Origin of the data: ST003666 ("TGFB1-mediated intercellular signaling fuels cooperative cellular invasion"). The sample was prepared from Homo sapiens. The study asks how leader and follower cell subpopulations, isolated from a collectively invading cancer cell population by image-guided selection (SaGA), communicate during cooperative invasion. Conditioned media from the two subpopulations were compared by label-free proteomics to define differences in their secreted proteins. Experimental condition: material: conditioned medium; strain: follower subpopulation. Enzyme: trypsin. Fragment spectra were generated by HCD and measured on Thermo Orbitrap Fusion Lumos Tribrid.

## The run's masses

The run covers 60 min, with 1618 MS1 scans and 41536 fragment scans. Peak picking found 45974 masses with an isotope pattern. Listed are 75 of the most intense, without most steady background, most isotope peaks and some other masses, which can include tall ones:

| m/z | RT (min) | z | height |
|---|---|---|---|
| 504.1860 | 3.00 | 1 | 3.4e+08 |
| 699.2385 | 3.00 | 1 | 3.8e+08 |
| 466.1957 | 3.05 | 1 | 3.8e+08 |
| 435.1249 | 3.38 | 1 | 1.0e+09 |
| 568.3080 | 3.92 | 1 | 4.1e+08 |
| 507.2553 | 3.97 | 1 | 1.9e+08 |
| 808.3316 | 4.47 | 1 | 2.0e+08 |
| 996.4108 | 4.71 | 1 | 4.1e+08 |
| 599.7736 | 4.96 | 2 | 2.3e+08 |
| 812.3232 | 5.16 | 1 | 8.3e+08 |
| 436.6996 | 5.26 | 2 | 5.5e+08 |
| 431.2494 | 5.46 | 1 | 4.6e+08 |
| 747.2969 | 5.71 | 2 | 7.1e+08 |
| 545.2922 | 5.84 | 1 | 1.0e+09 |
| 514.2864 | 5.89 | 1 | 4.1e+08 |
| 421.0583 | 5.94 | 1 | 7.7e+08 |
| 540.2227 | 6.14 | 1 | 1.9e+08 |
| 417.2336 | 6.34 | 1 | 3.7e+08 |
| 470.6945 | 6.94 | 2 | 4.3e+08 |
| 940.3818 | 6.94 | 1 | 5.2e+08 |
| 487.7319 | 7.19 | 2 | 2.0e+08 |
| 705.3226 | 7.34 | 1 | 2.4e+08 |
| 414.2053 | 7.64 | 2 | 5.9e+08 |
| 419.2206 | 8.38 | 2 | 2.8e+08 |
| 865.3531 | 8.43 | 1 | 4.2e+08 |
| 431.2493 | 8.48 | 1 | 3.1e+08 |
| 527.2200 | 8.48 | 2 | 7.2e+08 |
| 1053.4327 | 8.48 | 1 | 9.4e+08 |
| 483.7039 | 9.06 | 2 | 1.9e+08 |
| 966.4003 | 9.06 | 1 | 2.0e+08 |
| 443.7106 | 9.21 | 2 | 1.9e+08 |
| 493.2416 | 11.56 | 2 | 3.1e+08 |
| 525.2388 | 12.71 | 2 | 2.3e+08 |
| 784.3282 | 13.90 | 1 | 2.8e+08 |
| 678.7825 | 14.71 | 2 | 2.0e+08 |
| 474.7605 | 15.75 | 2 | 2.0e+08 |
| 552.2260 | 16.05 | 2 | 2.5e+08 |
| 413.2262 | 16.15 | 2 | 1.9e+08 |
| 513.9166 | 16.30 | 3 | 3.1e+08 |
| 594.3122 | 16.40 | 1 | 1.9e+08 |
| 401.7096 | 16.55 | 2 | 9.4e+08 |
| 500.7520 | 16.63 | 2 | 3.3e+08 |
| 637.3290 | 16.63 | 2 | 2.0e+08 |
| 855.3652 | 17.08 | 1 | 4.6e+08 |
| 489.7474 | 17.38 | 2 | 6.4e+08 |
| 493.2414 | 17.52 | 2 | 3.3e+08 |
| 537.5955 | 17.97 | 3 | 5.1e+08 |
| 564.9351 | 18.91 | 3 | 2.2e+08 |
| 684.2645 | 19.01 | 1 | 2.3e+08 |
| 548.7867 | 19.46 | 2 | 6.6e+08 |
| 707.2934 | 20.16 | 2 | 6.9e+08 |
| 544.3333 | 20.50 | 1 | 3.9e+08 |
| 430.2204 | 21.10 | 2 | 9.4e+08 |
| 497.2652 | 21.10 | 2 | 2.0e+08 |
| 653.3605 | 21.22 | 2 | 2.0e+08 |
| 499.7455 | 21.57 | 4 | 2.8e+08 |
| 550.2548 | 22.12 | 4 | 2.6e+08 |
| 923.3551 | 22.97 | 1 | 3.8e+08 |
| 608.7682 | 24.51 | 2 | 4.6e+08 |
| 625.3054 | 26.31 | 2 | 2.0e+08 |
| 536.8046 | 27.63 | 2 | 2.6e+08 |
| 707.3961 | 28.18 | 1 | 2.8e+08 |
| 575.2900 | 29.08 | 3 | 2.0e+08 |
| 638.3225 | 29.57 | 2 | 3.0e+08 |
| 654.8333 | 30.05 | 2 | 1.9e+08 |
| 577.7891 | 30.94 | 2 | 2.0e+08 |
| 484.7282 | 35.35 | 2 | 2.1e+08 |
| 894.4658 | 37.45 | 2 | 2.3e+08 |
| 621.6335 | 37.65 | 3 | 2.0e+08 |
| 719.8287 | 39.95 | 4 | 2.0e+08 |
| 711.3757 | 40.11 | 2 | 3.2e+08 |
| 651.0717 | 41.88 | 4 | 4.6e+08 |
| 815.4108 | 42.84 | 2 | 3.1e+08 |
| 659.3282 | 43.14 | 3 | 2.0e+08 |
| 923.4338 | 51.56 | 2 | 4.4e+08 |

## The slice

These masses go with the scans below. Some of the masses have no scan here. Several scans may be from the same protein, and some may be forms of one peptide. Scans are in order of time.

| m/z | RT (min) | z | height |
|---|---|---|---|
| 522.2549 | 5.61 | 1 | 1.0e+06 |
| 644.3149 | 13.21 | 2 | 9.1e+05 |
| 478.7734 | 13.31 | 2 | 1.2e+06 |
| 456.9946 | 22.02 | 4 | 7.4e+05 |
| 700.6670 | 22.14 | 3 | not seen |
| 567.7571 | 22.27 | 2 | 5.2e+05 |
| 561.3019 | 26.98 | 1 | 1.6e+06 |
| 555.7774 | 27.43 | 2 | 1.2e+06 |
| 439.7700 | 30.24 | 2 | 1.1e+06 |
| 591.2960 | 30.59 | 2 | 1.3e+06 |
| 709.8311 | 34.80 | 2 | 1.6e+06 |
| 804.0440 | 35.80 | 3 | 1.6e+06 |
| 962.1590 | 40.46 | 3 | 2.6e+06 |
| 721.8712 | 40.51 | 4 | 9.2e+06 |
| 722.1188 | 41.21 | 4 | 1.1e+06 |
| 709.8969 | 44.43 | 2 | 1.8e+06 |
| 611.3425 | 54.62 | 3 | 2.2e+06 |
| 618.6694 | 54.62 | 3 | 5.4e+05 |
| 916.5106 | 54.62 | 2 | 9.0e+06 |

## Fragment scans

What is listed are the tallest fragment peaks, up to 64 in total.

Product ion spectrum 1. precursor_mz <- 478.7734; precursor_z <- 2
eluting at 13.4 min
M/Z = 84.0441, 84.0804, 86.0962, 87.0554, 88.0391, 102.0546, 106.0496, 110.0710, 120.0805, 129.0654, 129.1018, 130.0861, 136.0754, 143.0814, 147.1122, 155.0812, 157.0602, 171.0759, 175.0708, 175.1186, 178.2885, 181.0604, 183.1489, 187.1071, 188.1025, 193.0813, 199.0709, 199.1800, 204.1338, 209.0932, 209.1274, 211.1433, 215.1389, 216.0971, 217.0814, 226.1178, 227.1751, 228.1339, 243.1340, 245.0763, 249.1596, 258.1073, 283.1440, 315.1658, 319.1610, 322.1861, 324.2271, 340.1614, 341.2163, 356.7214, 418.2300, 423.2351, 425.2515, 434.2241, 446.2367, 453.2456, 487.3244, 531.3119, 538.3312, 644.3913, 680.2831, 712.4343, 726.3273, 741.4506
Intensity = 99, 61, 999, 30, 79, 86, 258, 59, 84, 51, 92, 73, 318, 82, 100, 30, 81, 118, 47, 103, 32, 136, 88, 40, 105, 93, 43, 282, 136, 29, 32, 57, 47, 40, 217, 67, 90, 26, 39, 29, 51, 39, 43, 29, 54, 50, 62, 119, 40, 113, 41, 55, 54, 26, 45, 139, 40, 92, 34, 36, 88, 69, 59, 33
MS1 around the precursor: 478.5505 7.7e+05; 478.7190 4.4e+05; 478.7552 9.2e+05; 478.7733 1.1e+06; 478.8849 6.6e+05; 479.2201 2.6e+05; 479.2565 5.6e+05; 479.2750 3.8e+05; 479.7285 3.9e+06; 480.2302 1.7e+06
Matches: {"NTPILVDGK": 0.98}
Source protein: Glucose-6-phosphate isomerase (GPI, P06744)
Peak assignments: 86.10 is immonium L/I | 204.13 is y2 | 188.10 is a2 | 147.11 is y1 | 531.31 is y5 | 129.10 is y1-18 | 88.04 is immonium D | 130.09 is y1-17 | 324.23 is int PIL | 84.08 is immonium K-17 | 319.16 is y3 | 199.07 is b2-17 | 418.23 is y4 | 216.10 is b2 | 187.11 is y2-17 | 644.39 is y6 | 741.45 is y7 | 87.06 is a1

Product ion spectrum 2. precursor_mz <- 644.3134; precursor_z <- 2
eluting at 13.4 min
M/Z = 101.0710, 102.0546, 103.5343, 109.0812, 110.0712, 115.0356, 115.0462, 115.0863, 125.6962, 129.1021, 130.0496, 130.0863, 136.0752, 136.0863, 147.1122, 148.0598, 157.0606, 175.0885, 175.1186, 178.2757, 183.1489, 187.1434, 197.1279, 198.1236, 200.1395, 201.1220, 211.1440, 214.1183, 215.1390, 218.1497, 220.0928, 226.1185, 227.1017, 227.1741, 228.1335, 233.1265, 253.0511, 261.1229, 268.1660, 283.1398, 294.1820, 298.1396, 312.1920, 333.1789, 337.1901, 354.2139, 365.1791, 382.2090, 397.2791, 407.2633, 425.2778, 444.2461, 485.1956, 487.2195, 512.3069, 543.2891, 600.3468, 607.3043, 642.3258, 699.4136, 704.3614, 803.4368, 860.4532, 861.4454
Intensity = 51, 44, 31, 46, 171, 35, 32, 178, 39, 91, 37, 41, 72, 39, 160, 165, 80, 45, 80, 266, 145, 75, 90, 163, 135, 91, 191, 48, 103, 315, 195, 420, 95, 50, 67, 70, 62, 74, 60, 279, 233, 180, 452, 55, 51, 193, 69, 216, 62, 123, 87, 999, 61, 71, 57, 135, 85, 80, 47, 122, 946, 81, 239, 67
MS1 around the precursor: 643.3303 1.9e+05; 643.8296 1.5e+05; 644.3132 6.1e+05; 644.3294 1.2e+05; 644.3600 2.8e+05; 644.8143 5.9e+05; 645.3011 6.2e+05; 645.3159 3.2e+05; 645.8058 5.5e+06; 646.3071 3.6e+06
Matches: {"SDPQGVPYPEAK": 0.99}
Source protein: Heat shock protein 105 kDa (HSPH1, Q92598)
Peak assignments: 444.25 is y4 | 704.36 is y6 | 218.15 is y2 | 283.14 is int PQG | 860.45 is y8 | 382.21 is int PQGV | 298.14 is int PEA | 147.11 is y1 | 200.14 is y2-18 | 543.29 is y10^2 | 129.10 is y1-18 | 201.12 is y2-17 | 803.44 is y7 | 607.30 is y5 | 136.08 is immonium Y | 487.22 is int PYPE | 485.20 is b5 | 101.07 is immonium Q | 642.33 is int PQGVPY | 102.05 is immonium E | 130.09 is y1-17

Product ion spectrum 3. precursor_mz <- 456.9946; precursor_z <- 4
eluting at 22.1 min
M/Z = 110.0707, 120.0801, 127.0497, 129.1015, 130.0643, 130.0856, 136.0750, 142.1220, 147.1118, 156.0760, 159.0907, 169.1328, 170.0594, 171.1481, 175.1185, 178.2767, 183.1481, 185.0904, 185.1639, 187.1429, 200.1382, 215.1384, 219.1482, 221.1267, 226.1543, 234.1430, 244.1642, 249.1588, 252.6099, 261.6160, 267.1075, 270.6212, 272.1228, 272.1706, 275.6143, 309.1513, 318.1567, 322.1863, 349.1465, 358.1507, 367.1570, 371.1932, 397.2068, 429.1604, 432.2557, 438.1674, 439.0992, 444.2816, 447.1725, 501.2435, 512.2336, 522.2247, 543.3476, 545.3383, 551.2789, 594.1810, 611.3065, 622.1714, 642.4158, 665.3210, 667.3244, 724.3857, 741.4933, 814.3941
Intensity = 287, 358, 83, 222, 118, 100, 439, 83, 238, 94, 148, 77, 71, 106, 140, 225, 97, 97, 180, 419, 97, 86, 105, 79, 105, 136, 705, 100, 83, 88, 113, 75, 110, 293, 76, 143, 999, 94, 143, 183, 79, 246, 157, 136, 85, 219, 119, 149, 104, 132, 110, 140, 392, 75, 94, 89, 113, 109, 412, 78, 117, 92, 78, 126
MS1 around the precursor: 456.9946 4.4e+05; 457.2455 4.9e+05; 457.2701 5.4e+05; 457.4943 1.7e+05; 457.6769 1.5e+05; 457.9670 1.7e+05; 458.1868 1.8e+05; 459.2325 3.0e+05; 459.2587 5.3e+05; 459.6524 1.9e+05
Matches: {"LTLNTNHGHILVDYSK": 0.90}
Source protein: Glucose-6-phosphate isomerase (GPI, P06744)
Peak assignments: 136.08 is immonium Y | 187.14 is a2 | 110.07 is immonium H | 147.11 is y1 | 129.10 is y1-18 | 397.21 is y3 | 234.14 is y2 | 611.31 is y5 | 512.23 is y4 | 130.09 is y1-17 | 724.39 is y6 | 215.14 is b2

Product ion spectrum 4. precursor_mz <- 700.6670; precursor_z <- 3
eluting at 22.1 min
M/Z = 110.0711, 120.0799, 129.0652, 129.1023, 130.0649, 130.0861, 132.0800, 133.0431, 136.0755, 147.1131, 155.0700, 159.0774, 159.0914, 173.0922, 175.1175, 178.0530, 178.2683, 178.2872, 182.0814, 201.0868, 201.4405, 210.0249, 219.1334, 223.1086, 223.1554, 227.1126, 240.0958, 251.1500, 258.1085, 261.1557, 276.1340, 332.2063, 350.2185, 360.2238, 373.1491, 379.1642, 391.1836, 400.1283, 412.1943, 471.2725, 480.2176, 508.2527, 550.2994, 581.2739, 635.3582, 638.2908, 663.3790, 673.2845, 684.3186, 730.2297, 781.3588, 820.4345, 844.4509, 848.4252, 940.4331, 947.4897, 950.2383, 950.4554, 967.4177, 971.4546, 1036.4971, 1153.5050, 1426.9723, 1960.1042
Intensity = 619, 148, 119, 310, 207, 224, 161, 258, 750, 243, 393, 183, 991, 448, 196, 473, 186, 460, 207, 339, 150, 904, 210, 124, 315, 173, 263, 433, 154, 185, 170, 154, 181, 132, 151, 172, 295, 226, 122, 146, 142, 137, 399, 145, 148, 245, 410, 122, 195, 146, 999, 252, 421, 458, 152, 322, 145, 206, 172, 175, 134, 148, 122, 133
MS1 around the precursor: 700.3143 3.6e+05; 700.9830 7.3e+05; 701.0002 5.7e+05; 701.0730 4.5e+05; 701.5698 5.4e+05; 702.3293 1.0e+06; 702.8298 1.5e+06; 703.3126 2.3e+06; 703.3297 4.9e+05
Matches: {"VDHQTGPIVWGEPGTNGQHA": 0.99}
Source protein: Glucose-6-phosphate isomerase (GPI, P06744)
Peak assignments: 781.36 is y8 | 159.09 is immonium W | 110.07 is immonium H | 848.43 is b8 | 947.49 is b9 | 391.18 is y8^2 | 820.43 is a8 | 638.29 is b6 | 684.32 is y7 | 227.11 is y2 | 967.42 is y10 | 373.15 is int WGE | 1153.51 is y11 | 581.27 is b5 | 480.22 is b4 | 412.19 is y4

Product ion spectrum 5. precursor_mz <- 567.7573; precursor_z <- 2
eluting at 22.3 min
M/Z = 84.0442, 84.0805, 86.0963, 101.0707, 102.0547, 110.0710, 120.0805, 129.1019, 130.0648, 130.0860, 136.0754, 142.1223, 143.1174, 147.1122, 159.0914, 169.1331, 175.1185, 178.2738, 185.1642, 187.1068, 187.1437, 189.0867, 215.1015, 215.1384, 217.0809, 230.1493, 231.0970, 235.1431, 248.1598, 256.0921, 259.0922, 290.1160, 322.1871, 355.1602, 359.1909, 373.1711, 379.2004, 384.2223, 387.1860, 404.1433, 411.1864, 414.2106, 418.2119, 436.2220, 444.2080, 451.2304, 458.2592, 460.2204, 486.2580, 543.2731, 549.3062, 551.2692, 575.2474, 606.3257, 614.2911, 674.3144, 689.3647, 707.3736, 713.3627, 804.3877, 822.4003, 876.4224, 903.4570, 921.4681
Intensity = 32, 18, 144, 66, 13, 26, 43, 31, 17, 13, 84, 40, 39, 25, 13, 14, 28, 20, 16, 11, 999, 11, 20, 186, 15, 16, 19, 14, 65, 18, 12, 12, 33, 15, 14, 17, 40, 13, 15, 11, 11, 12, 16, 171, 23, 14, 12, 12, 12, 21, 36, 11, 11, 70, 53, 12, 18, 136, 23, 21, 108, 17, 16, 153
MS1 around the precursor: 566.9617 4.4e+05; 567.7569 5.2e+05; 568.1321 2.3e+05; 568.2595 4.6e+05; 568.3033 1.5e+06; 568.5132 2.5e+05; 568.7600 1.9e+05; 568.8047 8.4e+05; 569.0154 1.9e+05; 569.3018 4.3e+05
Matches: {"EEYVYEFR": 0.90}
Source protein: Heat shock protein 105 kDa (HSPH1, Q92598)
Peak assignments: 136.08 is immonium Y | 614.29 is y4 | 120.08 is immonium F | 322.19 is y2 | 84.04 is immonium E-18 | 175.12 is y1 | 713.36 is y5 | 231.10 is a2 | 876.42 is y6 | 451.23 is y3 | 102.05 is a1 | 259.09 is b2 | 404.14 is b3-18

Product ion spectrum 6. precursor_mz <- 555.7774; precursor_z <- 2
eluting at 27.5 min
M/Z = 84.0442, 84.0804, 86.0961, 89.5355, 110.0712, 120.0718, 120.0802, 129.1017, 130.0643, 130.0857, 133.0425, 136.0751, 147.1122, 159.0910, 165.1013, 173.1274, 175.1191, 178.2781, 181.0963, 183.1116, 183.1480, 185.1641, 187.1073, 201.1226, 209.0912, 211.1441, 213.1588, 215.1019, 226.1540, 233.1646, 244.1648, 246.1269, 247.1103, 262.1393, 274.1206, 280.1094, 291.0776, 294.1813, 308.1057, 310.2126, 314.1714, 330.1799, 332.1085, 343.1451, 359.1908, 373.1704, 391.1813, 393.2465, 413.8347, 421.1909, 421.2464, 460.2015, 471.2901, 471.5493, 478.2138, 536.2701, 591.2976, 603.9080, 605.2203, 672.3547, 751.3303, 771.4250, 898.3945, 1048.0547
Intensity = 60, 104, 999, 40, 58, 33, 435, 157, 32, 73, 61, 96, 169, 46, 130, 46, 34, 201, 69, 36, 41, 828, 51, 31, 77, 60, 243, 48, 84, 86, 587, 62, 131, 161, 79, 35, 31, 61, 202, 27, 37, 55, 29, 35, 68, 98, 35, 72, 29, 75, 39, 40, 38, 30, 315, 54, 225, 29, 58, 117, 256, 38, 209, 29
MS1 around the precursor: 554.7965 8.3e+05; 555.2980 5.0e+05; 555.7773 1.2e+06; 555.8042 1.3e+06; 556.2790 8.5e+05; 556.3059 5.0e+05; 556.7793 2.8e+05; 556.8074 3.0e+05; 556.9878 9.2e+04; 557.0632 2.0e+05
Matches: {"VLFC[Carbamidomethyl]LSEDK": 0.99}
Source protein: Cofilin-1 (CFL1, P23528)
Peak assignments: 86.10 is immonium L/I | 185.16 is a2 | 120.08 is immonium F | 478.21 is y4 | 751.33 is y6 | 213.16 is b2 | 591.30 is y5 | 898.39 is y7 | 308.11 is int FC[Carbamidomethyl] | 147.11 is y1 | 262.14 is y2 | 129.10 is y1-18 | 84.08 is immonium K-17 | 373.17 is y3-18 | 274.12 is int C[Carbamidomethyl]L | 421.19 is int LFC[Carbamidomethyl] | 130.09 is y1-17 | 246.13 is int C[Carbamidomethyl]L-28 | 133.04 is immonium C(cam) | 84.04 is immonium E-18 | 173.13 is int LS-28 | 460.20 is y4-18 | 183.11 is int LS-18 | 391.18 is y3 | 280.11 is int FC[Carbamidomethyl]-28 | 201.12 is int LS | 332.11 is int SED

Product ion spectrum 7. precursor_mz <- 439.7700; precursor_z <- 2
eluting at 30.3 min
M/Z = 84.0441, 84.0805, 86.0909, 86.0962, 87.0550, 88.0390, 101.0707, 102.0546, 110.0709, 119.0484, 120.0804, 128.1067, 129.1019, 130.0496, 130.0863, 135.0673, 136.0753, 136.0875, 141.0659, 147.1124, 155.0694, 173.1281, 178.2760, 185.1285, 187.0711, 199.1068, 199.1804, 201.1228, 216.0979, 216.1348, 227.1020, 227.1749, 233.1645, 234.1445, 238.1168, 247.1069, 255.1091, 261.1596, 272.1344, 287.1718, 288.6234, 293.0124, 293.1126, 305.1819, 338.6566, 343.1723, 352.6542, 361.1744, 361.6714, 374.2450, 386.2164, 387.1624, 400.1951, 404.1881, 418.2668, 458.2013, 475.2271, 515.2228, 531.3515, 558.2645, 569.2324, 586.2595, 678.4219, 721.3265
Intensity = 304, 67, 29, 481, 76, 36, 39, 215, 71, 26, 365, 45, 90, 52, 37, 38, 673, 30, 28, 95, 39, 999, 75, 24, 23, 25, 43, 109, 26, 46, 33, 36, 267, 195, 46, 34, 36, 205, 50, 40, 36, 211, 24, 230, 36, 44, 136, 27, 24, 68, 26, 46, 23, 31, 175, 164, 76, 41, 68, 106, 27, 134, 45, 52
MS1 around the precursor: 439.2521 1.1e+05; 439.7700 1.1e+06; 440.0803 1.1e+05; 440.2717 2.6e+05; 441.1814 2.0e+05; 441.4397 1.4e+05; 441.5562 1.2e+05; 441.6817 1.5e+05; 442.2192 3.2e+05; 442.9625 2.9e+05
Matches: {"SLFIIASK": 0.99}
Source protein: Glucose-6-phosphate isomerase (GPI, P06744)
Peak assignments: 173.13 is a2 | 86.10 is immonium L/I | 120.08 is immonium F | 233.16 is int LF-28 | 305.18 is y3 | 261.16 is int LF | 234.14 is y2 | 418.27 is y4 | 201.12 is b2 | 147.11 is y1 | 129.10 is y1-18 | 531.35 is y5 | 374.25 is int LFI | 84.08 is immonium K-17 | 216.13 is y2-18 | 678.42 is y6 | 199.18 is int II-28 | 287.17 is y3-18 | 130.09 is y1-17 | 227.17 is int II | 185.13 is int IA

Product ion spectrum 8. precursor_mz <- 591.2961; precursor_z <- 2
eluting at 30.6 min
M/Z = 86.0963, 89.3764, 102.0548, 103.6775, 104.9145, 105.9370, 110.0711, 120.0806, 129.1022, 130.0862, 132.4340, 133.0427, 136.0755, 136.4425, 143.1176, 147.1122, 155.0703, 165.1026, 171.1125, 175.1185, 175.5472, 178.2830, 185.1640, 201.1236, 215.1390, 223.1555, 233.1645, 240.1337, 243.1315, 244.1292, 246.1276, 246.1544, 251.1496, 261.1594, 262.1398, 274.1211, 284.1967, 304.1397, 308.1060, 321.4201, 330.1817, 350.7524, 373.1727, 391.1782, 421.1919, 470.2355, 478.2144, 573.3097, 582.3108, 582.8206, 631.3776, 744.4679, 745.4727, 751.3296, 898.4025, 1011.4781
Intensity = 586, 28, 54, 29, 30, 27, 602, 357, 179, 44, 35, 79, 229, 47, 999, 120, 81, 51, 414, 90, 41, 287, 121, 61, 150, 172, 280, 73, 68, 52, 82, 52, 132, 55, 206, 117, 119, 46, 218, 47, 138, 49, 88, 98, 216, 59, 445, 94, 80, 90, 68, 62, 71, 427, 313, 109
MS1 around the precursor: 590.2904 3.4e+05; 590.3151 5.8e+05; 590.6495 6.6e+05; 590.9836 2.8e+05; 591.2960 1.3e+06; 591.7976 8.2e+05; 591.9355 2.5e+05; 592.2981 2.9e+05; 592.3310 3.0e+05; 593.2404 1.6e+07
Against scan 6, this peptide measures about 71.04 Da heavier. The peaks in common include that scan's y1, y2, y3, y4, y6 and y7. Moved by the same mass: that scan's b2 to 284.20 (b3 here).
Matches: {"AVLFC[Carbamidomethyl]LSEDK": 0.99}
Source protein: Cofilin-1 (CFL1, P23528)
Peak assignments: 143.12 is a2 | 86.10 is immonium L/I | 478.21 is y4 | 751.33 is y6 | 171.11 is b2 | 120.08 is immonium F | 898.40 is y7 | 233.16 is int LF-28 | 308.11 is int FC[Carbamidomethyl] | 421.19 is int LFC[Carbamidomethyl] | 262.14 is y2 | 129.10 is y1-18 | 147.11 is y1 | 284.20 is b3 | 274.12 is int C[Carbamidomethyl]L | 1011.48 is y8 | 391.18 is y3 | 373.17 is y3-18 | 246.13 is int C[Carbamidomethyl]L-28 | 133.04 is immonium C(cam) | 201.12 is int LS | 261.16 is int LF | 102.05 is immonium E | 244.13 is y2-18 | 130.09 is y1-17

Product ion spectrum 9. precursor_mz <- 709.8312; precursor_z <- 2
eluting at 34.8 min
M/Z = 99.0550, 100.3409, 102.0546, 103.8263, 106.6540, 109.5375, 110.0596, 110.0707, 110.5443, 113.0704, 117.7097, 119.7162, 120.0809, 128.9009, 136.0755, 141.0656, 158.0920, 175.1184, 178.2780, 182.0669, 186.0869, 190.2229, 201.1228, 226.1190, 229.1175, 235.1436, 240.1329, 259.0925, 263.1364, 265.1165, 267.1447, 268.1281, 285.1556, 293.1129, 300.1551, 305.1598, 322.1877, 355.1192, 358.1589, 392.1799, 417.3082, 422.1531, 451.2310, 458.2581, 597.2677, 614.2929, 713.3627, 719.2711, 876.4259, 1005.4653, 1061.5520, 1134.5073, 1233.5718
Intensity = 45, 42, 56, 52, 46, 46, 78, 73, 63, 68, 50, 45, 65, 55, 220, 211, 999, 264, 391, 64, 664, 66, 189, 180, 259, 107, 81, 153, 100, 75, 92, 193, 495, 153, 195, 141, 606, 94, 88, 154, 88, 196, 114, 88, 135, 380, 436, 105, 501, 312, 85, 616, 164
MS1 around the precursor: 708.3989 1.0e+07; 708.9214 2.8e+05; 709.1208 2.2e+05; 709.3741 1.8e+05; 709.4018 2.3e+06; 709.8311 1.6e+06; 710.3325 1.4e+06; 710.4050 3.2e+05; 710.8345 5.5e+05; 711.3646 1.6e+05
Against scan 5, this peptide measures about 284.15 Da heavier. Recurring here: that scan's y1, y2, y3, y4, y5 and y6.
Matches: {"NAVEEYVYEFR": 0.99}
Source protein: Heat shock protein 105 kDa (HSPH1, Q92598)
Peak assignments: 158.09 is a2 | 186.09 is b2 | 1134.51 is y8 | 322.19 is y2 | 876.43 is y6 | 285.16 is b3 | 713.36 is y5 | 614.29 is y4 | 1005.47 is y7 | 175.12 is y1 | 229.12 is int VE | 136.08 is immonium Y | 422.15 is int EEY | 300.16 is int AVE | 268.13 is b3-17 | 201.12 is int VE-28 | 1233.57 is y9 | 392.18 is int EYV | 259.09 is int EE | 293.11 is int EY | 305.16 is y2-17 | 597.27 is y4-17 | 451.23 is y3 | 235.14 is int YV-28 | 263.14 is int YV | 267.14 is b3-18 | 358.16 is int VEE | 265.12 is int EY-28 | 120.08 is immonium F | 102.05 is immonium E

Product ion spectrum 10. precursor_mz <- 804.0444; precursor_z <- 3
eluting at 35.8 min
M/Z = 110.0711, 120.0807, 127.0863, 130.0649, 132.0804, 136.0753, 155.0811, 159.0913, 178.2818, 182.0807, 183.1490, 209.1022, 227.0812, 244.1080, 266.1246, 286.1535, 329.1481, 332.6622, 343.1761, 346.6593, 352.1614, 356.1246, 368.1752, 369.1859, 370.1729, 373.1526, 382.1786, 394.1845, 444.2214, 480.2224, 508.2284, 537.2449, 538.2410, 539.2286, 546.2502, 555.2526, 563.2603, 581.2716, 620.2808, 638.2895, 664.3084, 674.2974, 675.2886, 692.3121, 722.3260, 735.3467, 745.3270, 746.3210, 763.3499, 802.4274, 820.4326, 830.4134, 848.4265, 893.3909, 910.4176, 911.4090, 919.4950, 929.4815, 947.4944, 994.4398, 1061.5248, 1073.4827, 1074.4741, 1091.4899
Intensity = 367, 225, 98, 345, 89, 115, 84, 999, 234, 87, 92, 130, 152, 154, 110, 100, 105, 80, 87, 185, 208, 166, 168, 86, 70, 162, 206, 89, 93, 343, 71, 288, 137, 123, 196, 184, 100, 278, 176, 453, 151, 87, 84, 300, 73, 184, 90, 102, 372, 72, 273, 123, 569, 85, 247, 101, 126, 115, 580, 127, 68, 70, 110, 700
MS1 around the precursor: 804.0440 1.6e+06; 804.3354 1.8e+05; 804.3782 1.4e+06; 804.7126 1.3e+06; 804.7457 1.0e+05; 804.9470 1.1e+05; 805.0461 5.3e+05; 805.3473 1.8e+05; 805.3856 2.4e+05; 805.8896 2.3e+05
Relative to scan 4, this peptide measures about 310.13 Da heavier. The peaks in common include that scan's b4, b5, b6, b8 and b9. Moved by the same mass, divided by the ion's charge: scan 4's y2 to 537.24 (y4 here), y4 to 722.33 (y6 here), y7 to 994.44 (y9 here), y8 to 1091.49 (y10 here), y8^2 to 546.25 (y10^2 here).
Matches: {"VDHQTGPIVWGEPGTNGQHAFY": 0.98}
Source protein: Glucose-6-phosphate isomerase (GPI, P06744)
Peak assignments: 159.09 is immonium W | 1091.49 is y10 | 947.49 is b9 | 848.43 is b8 | 638.29 is b6 | 110.07 is immonium H | 480.22 is b4 | 537.24 is y4 | 581.27 is b5 | 820.43 is a8 | 120.08 is immonium F | 352.16 is b3 | 382.18 is y3-18 | 546.25 is y10^2 | 555.25 is int PGTNGQ | 735.35 is b7 | 620.28 is b6-18 | 368.18 is b7^2 | 373.15 is int WGE | 244.11 is int WG | 209.10 is int HA | 994.44 is y9 | 919.50 is a9 | 830.41 is b8-18 | 136.08 is immonium Y | 929.48 is b9-18 | 266.12 is int HQ | 1074.47 is y10-17 | 329.15 is y2 | 286.15 is int VW | 563.26 is b5-18 | 127.09 is int GP-28 | 394.18 is int GQHA | 343.18 is int VWG | 182.08 is y1 | 155.08 is int GP | 722.33 is y6 | 370.17 is int PGTN | 1073.48 is y10-18

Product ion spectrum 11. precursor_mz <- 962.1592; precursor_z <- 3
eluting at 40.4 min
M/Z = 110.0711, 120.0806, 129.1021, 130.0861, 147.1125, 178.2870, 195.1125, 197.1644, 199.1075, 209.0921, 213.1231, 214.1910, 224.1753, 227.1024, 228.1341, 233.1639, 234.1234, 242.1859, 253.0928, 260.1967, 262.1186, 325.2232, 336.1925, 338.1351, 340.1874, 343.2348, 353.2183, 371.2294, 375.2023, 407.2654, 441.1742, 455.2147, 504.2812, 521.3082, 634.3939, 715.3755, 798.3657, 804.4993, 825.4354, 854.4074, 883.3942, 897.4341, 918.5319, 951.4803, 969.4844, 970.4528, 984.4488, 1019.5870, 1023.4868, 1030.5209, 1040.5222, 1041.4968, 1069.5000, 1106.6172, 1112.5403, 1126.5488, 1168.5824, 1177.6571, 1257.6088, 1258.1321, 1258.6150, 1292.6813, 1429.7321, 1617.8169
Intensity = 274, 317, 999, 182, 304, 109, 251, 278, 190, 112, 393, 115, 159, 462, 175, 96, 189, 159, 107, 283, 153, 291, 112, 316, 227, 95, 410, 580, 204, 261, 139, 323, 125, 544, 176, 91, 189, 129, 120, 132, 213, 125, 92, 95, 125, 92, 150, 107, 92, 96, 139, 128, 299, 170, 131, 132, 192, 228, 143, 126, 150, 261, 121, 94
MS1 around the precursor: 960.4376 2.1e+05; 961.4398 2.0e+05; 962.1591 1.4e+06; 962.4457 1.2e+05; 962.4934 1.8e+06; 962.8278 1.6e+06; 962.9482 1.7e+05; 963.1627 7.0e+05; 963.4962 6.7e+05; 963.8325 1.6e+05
Matches: {"KIEPELDGSAQVTSHDASTNGLINFIK": 0.99}
Source protein: Glucose-6-phosphate isomerase (GPI, P06744)
Peak assignments: 129.10 is y1-18 | 371.23 is b3 | 521.31 is y4 | 227.10 is int EP | 353.22 is b3-18 | 455.21 is int PELD | 120.08 is immonium F | 147.11 is y1 | 1069.50 is b21^2 | 260.20 is y2 | 110.07 is immonium H | 1292.68 is y12 | 407.27 is y3 | 1177.66 is y11 | 340.19 is int IEP | 375.20 is int INF | 1168.58 is b11 | 199.11 is int EP-28 | 234.12 is int NF-28 | 130.09 is y1-17 | 634.39 is y5 | 228.13 is int QV | 1106.62 is y10 | 224.18 is b2-18 | 242.19 is b2 | 262.12 is int NF | 1040.52 is b10 | 441.17 is int TSHD | 854.41 is b16^2 | 804.50 is y7 | 504.28 is y4-17 | 969.48 is b9 | 1429.73 is y13 | 825.44 is b7 | 214.19 is a2 | 209.09 is int EP-18 | 253.09 is int HD | 1019.59 is y9 | 1030.52 is y20^2 | 951.48 is b9-18 | 343.23 is a3 | 1617.82 is y15 | 1023.49 is b10-17 | 918.53 is y8 | 715.38 is y13^2

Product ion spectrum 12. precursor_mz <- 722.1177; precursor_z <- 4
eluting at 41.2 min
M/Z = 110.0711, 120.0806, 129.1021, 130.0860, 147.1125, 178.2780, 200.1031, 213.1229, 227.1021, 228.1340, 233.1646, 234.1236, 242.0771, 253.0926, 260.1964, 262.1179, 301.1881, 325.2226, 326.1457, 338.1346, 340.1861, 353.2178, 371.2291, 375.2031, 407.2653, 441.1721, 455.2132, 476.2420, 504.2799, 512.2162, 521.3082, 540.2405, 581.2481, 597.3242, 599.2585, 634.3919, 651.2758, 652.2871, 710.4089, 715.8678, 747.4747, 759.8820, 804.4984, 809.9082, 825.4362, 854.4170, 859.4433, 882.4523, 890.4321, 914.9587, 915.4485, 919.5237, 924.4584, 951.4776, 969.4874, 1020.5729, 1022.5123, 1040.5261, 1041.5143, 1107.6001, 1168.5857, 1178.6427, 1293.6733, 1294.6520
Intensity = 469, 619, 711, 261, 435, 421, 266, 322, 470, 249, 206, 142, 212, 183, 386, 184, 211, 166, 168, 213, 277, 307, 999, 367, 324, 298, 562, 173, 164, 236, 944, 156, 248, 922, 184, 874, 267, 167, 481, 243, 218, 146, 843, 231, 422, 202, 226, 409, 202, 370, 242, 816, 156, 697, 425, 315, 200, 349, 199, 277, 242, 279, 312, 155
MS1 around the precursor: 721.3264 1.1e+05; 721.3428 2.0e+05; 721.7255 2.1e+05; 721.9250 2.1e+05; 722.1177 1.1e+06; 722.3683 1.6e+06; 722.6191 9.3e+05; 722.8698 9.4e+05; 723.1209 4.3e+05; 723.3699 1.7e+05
Compared with scan 11, the neutral mass is about 0.99 Da heavier. Shared peaks include scan 11's b11, b16^2, y1, y2, y3, y4, y5 and y7. Moved by the same mass: scan 11's y8 to 919.52, y9 to 1020.57, y10 to 1107.60, y11 to 1178.64, y12 to 1293.67.
Matches: {"KIEPELDGSAQVTSHDASTN[Deamidated]GLINFIK": 0.99}
Source protein: Glucose-6-phosphate isomerase (GPI, P06744)
Peak assignments: 371.23 is b3 | 521.31 is y4 | 597.32 is b5 | 634.39 is y5 | 804.50 is y7 | 919.52 is y8 | 129.10 is y1-18 | 951.48 is b9-18 | 120.08 is immonium F | 455.21 is int PELD | 710.41 is b6 | 227.10 is int EP | 110.07 is immonium H | 147.11 is y1 | 969.49 is b9 | 825.44 is b7 | 882.45 is b8 | 260.20 is y2 | 914.96 is y17-17^2 | 375.20 is int INF | 1040.53 is b10 | 407.27 is y3 | 1020.57 is y9 | 1293.67 is y12 | 353.22 is b3-18 | 441.17 is int TSHD | 1178.64 is y11 | 340.19 is int IEP | 1107.60 is y10 | 200.10 is int AQ | 130.09 is y1-17 | 228.13 is int QV | 715.87 is y13^2 | 1168.59 is b11 | 809.91 is y15^2 | 859.44 is y16^2 | 747.47 is y6 | 854.42 is b16^2 | 1022.51 is b10-18 | 262.12 is int NF | 253.09 is int HD | 476.24 is b9-18^2 | 326.15 is int TSH | 504.28 is y4-17 | 234.12 is int NF-28

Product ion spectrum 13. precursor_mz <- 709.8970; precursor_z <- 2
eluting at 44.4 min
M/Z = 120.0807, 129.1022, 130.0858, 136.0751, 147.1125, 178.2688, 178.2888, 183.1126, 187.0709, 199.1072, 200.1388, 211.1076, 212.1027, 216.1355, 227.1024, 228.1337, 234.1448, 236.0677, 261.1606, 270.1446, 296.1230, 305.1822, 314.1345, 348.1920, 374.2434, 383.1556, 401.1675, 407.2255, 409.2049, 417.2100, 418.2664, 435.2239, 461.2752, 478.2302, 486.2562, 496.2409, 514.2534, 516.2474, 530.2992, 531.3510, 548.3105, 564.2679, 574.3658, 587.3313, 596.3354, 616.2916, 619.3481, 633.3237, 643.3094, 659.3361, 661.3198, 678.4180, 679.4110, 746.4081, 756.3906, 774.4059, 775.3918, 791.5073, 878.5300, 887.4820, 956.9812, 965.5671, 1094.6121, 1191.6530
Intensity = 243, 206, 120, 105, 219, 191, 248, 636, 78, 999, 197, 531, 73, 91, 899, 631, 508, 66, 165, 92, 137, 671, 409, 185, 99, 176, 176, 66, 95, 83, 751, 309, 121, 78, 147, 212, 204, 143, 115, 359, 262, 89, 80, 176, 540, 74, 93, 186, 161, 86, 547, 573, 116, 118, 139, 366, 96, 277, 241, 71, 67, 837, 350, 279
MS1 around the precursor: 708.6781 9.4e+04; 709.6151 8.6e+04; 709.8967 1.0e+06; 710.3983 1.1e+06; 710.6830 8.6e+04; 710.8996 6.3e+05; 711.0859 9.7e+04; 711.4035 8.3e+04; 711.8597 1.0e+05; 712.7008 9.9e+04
Relative to scan 7, the neutral mass is about 540.25 Da heavier. The peaks in common include scan 7's y1, y2, y3, y4, y5 and y6.
Matches: {"LNPESSLFIIASK": 0.99}
Source protein: Glucose-6-phosphate isomerase (GPI, P06744)
Peak assignments: 199.11 is int PE-28 | 227.10 is int PE | 965.57 is y9 | 418.27 is y4 | 305.18 is y3 | 228.13 is b2 | 678.42 is y6 | 661.32 is int PESSLF | 596.34 is y11^2 | 211.11 is b2-17 | 234.14 is y2 | 314.13 is int PES | 531.35 is y5 | 1094.61 is y10 | 435.22 is int SSLF | 1191.65 is y11 | 791.51 is y7 | 120.08 is immonium F | 878.53 is y8 | 147.11 is y1 | 129.10 is y1-18 | 514.25 is int PESSL | 200.14 is a2 | 348.19 is int SLF | 401.17 is int PESS | 587.33 is y11-18^2 | 261.16 is int LF | 296.12 is int PES-18 | 461.28 is int SLFI | 130.09 is y1-17 | 374.24 is int LFI | 216.14 is y2-18 | 212.10 is int NP

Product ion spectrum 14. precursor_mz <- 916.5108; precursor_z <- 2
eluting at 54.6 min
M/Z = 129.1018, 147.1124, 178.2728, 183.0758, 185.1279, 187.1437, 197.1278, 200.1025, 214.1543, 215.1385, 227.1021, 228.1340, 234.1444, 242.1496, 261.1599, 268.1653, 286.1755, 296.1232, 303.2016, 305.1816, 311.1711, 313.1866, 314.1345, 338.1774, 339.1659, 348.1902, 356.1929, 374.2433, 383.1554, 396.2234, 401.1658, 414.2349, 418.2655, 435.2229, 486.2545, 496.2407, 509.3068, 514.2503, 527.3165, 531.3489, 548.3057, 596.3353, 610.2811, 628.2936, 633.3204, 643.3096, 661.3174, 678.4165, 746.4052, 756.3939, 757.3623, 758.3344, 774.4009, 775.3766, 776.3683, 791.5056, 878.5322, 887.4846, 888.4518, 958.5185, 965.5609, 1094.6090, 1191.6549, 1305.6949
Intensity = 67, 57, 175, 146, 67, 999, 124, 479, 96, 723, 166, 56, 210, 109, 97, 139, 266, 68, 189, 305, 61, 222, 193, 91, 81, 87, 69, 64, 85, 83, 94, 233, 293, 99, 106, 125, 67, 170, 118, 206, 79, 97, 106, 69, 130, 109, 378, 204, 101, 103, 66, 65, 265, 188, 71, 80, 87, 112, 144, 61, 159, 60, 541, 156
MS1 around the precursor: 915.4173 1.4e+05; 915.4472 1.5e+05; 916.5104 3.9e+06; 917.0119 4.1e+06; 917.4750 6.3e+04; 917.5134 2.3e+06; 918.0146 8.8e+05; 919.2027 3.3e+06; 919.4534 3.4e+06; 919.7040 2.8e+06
Against scan 13, the neutral mass is about 413.23 Da heavier. Recurring here: that scan's y5, y6, y7, y8, y9, y10, y11 and y11^2.
Matches: {"TLAQLNPESSLFIIASK": 0.99}
Source protein: Glucose-6-phosphate isomerase (GPI, P06744)
Peak assignments: 187.14 is a2 | 215.14 is b2 | 1191.65 is y11 | 200.10 is int AQ | 661.32 is int PESSLF | 305.18 is y3 | 418.27 is y4 | 286.18 is b3 | 414.23 is b4 | 313.19 is int LAQ | 234.14 is y2 | 531.35 is y5 | 678.42 is y6 | 314.13 is int PES | 514.25 is int PESSL | 227.10 is int PE | 965.56 is y9 | 1305.69 is y12 | 268.17 is b3-18 | 197.13 is b2-18 | 527.32 is b5 | 242.15 is int QL | 435.22 is int SSLF | 596.34 is y11^2 | 261.16 is int LF | 214.15 is int QL-28 | 401.17 is int PESS | 348.19 is int SLF | 878.53 is y8 | 396.22 is b4-18 | 791.51 is y7 | 356.19 is int QLN | 296.12 is int PES-18 | 185.13 is int LA | 129.10 is y1-18 | 509.31 is b5-18 | 374.24 is int LFI | 1094.61 is y10 | 147.11 is y1 | 228.13 is int LN

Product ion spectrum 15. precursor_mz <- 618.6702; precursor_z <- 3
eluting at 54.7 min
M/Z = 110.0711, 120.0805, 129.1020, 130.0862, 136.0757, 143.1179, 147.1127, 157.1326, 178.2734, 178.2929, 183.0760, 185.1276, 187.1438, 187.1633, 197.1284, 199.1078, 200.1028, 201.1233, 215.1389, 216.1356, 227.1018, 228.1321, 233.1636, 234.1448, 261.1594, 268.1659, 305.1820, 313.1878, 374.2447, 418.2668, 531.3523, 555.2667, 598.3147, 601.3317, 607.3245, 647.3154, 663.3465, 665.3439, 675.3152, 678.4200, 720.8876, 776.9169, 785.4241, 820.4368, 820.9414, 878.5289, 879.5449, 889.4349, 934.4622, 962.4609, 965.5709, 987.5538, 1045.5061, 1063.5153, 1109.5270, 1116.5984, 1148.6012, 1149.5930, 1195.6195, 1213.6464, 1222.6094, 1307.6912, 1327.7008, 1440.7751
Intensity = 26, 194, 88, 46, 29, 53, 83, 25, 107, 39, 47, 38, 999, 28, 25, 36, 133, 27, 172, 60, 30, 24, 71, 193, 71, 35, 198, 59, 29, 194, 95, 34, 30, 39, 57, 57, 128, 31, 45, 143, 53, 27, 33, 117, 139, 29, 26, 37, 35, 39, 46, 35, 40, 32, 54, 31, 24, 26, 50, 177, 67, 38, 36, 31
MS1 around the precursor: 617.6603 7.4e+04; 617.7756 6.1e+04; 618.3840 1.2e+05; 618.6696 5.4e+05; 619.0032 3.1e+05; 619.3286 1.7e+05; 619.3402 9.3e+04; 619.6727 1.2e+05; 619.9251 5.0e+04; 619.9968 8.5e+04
Compared with scan 14, the neutral mass is about 21.98 Da heavier. The peaks in common include that scan's y1, y2, y3, y4, y5, y6, y8 and y9. Moved by the same mass, divided by the ion's charge: that scan's y10 to 1116.60, y11 to 1213.65, y11^2 to 607.32, y12 to 1327.70.
Matches: {"TLAQLNPESSLFIIASK + a sodium ion in place of a proton (+21.982 Da) (site open)": 0.90}
Source protein: Glucose-6-phosphate isomerase (GPI, P06744)
Peak assignments: 187.14 is a2 | 305.18 is y3 | 120.08 is immonium F | 418.27 is y4 | 234.14 is y2 | 1213.65 is y11 | 215.14 is b2 | 678.42 is y6 | 820.94 is y15^2 M+1 | 200.10 is int AQ | 820.44 is y15^2 | 531.35 is y5 | 129.10 is y1-18 | 147.11 is y1 | 261.16 is int LF | 233.16 is int LF-28 | 216.14 is y2-18 | 313.19 is int LAQ | 607.32 is y11^2 | 720.89 is y13^2 | 1195.62 is y11-18 | 965.57 is y9 | 130.09 is y1-17 | 1045.51 is b10-18 | 185.13 is int LA | 889.43 is b8 | 1327.70 is y12 | 268.17 is b3-18 | 1063.52 is b10 | 1116.60 is y10 | 1440.78 is y13 | 598.31 is y11-18^2 | 878.53 is y8 | 374.24 is int LFI | 201.12 is y4-17^2 | 157.13 is int LA-28 | 197.13 is b2-18

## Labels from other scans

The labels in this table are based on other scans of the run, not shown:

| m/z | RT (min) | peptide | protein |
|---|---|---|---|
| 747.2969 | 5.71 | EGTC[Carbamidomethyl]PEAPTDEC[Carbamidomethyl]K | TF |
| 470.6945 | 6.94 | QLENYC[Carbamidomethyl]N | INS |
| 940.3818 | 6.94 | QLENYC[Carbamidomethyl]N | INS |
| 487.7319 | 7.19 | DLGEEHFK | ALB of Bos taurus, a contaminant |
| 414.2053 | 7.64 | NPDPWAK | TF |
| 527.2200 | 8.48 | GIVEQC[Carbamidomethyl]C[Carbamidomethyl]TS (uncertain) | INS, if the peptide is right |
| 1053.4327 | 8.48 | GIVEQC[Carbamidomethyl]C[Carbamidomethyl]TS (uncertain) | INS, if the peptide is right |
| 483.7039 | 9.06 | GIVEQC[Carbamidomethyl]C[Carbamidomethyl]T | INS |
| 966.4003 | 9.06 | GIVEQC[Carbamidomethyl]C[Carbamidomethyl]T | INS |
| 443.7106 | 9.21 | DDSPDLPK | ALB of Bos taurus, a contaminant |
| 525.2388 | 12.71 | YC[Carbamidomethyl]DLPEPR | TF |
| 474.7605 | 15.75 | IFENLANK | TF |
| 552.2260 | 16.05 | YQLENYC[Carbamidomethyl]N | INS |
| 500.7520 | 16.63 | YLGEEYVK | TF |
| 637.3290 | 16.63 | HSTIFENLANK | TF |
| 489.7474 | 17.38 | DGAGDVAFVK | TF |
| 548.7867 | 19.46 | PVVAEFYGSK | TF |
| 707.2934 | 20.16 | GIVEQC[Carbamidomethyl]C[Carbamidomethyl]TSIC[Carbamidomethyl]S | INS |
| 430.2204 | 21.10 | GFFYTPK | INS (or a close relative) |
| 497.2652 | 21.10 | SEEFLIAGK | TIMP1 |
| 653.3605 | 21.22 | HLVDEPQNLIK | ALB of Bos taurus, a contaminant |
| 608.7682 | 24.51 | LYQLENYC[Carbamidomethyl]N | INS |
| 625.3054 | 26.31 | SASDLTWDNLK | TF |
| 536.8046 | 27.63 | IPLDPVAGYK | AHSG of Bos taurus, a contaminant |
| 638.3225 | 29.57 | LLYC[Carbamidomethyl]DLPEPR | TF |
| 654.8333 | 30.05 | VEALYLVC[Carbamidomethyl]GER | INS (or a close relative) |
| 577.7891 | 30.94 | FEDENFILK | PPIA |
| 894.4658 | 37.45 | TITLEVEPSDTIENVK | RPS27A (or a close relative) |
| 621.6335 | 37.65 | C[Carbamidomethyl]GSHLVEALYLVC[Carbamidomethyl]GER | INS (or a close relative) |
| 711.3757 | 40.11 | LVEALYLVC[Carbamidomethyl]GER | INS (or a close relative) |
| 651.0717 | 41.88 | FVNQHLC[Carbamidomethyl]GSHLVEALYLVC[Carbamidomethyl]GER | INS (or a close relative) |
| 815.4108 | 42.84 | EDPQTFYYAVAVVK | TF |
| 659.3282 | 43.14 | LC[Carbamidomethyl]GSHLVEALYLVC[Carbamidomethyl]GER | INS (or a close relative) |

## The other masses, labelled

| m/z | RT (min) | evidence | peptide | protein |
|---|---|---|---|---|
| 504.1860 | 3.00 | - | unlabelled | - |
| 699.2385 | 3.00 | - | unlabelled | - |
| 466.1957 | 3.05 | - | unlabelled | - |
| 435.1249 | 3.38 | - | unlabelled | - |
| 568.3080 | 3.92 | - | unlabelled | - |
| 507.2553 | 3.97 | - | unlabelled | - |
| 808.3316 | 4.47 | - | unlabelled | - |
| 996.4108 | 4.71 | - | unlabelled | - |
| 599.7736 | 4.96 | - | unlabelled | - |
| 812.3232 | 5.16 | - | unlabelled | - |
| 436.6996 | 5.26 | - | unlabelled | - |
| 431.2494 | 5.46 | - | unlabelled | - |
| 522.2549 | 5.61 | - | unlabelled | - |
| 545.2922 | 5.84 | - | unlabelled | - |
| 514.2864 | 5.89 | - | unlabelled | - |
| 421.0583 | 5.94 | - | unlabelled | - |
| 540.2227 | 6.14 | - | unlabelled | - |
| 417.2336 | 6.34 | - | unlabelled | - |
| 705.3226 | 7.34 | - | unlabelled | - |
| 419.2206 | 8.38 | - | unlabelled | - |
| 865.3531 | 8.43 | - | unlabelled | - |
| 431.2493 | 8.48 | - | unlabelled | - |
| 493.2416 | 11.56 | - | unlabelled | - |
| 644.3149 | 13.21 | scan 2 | SDPQGVPYPEAK | HSPH1 |
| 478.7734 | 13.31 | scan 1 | NTPILVDGK | GPI |
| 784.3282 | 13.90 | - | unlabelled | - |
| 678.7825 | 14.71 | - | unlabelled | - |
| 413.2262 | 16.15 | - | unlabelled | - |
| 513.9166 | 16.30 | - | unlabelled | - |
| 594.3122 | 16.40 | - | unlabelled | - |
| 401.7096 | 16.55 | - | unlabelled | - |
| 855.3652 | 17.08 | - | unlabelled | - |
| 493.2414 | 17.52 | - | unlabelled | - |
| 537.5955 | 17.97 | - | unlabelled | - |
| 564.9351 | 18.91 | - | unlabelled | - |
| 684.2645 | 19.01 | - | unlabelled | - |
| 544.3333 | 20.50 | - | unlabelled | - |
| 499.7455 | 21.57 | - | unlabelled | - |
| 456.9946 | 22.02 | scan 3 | LTLNTNHGHILVDYSK | GPI |
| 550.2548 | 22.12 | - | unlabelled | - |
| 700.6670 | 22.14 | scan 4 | VDHQTGPIVWGEPGTNGQHA | GPI |
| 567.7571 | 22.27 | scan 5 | EEYVYEFR | HSPH1 |
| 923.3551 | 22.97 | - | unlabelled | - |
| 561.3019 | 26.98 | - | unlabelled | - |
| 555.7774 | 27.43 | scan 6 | VLFC[Carbamidomethyl]LSEDK | CFL1 |
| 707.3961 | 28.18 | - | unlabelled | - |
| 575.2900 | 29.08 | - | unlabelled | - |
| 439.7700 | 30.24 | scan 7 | SLFIIASK | GPI |
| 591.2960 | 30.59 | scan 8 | AVLFC[Carbamidomethyl]LSEDK | CFL1 |
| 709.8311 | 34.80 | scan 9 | NAVEEYVYEFR | HSPH1 |
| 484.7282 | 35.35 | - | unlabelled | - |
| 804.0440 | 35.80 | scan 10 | VDHQTGPIVWGEPGTNGQHAFY | GPI |
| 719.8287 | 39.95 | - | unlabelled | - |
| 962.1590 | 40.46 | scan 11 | KIEPELDGSAQVTSHDASTNGLINFIK | GPI |
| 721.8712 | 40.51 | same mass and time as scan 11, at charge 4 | KIEPELDGSAQVTSHDASTNGLINFIK | GPI |
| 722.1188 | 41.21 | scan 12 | KIEPELDGSAQVTSHDASTN[Deamidated]GLINFIK | GPI |
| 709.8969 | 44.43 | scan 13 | LNPESSLFIIASK | GPI |
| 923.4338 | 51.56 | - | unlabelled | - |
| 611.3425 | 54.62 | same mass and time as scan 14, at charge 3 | TLAQLNPESSLFIIASK | GPI |
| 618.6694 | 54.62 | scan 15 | TLAQLNPESSLFIIASK with a sodium ion in place of a proton (+21.982 Da); the site is not settled | GPI |
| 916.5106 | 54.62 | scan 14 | TLAQLNPESSLFIIASK | GPI |

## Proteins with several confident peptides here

- Scans 1, 3, 4, 7, 10, 11, 12, 13, 14 and 15: 8 peptides of Glucose-6-phosphate isomerase (GPI, P06744). These scans cover residues 42-57, 108-116, 195-211, 371-392 and 524-550 of its 558 residues.
- Scans 2, 5 and 9: 3 peptides of Heat shock protein 105 kDa (HSPH1, Q92598). These scans cover residues 447-458 and 636-646 of its 858 residues.
- Scans 6 and 8: 2 peptides of Cofilin-1 (CFL1, P23528). These scans cover residues 35-44 of its 166 residues.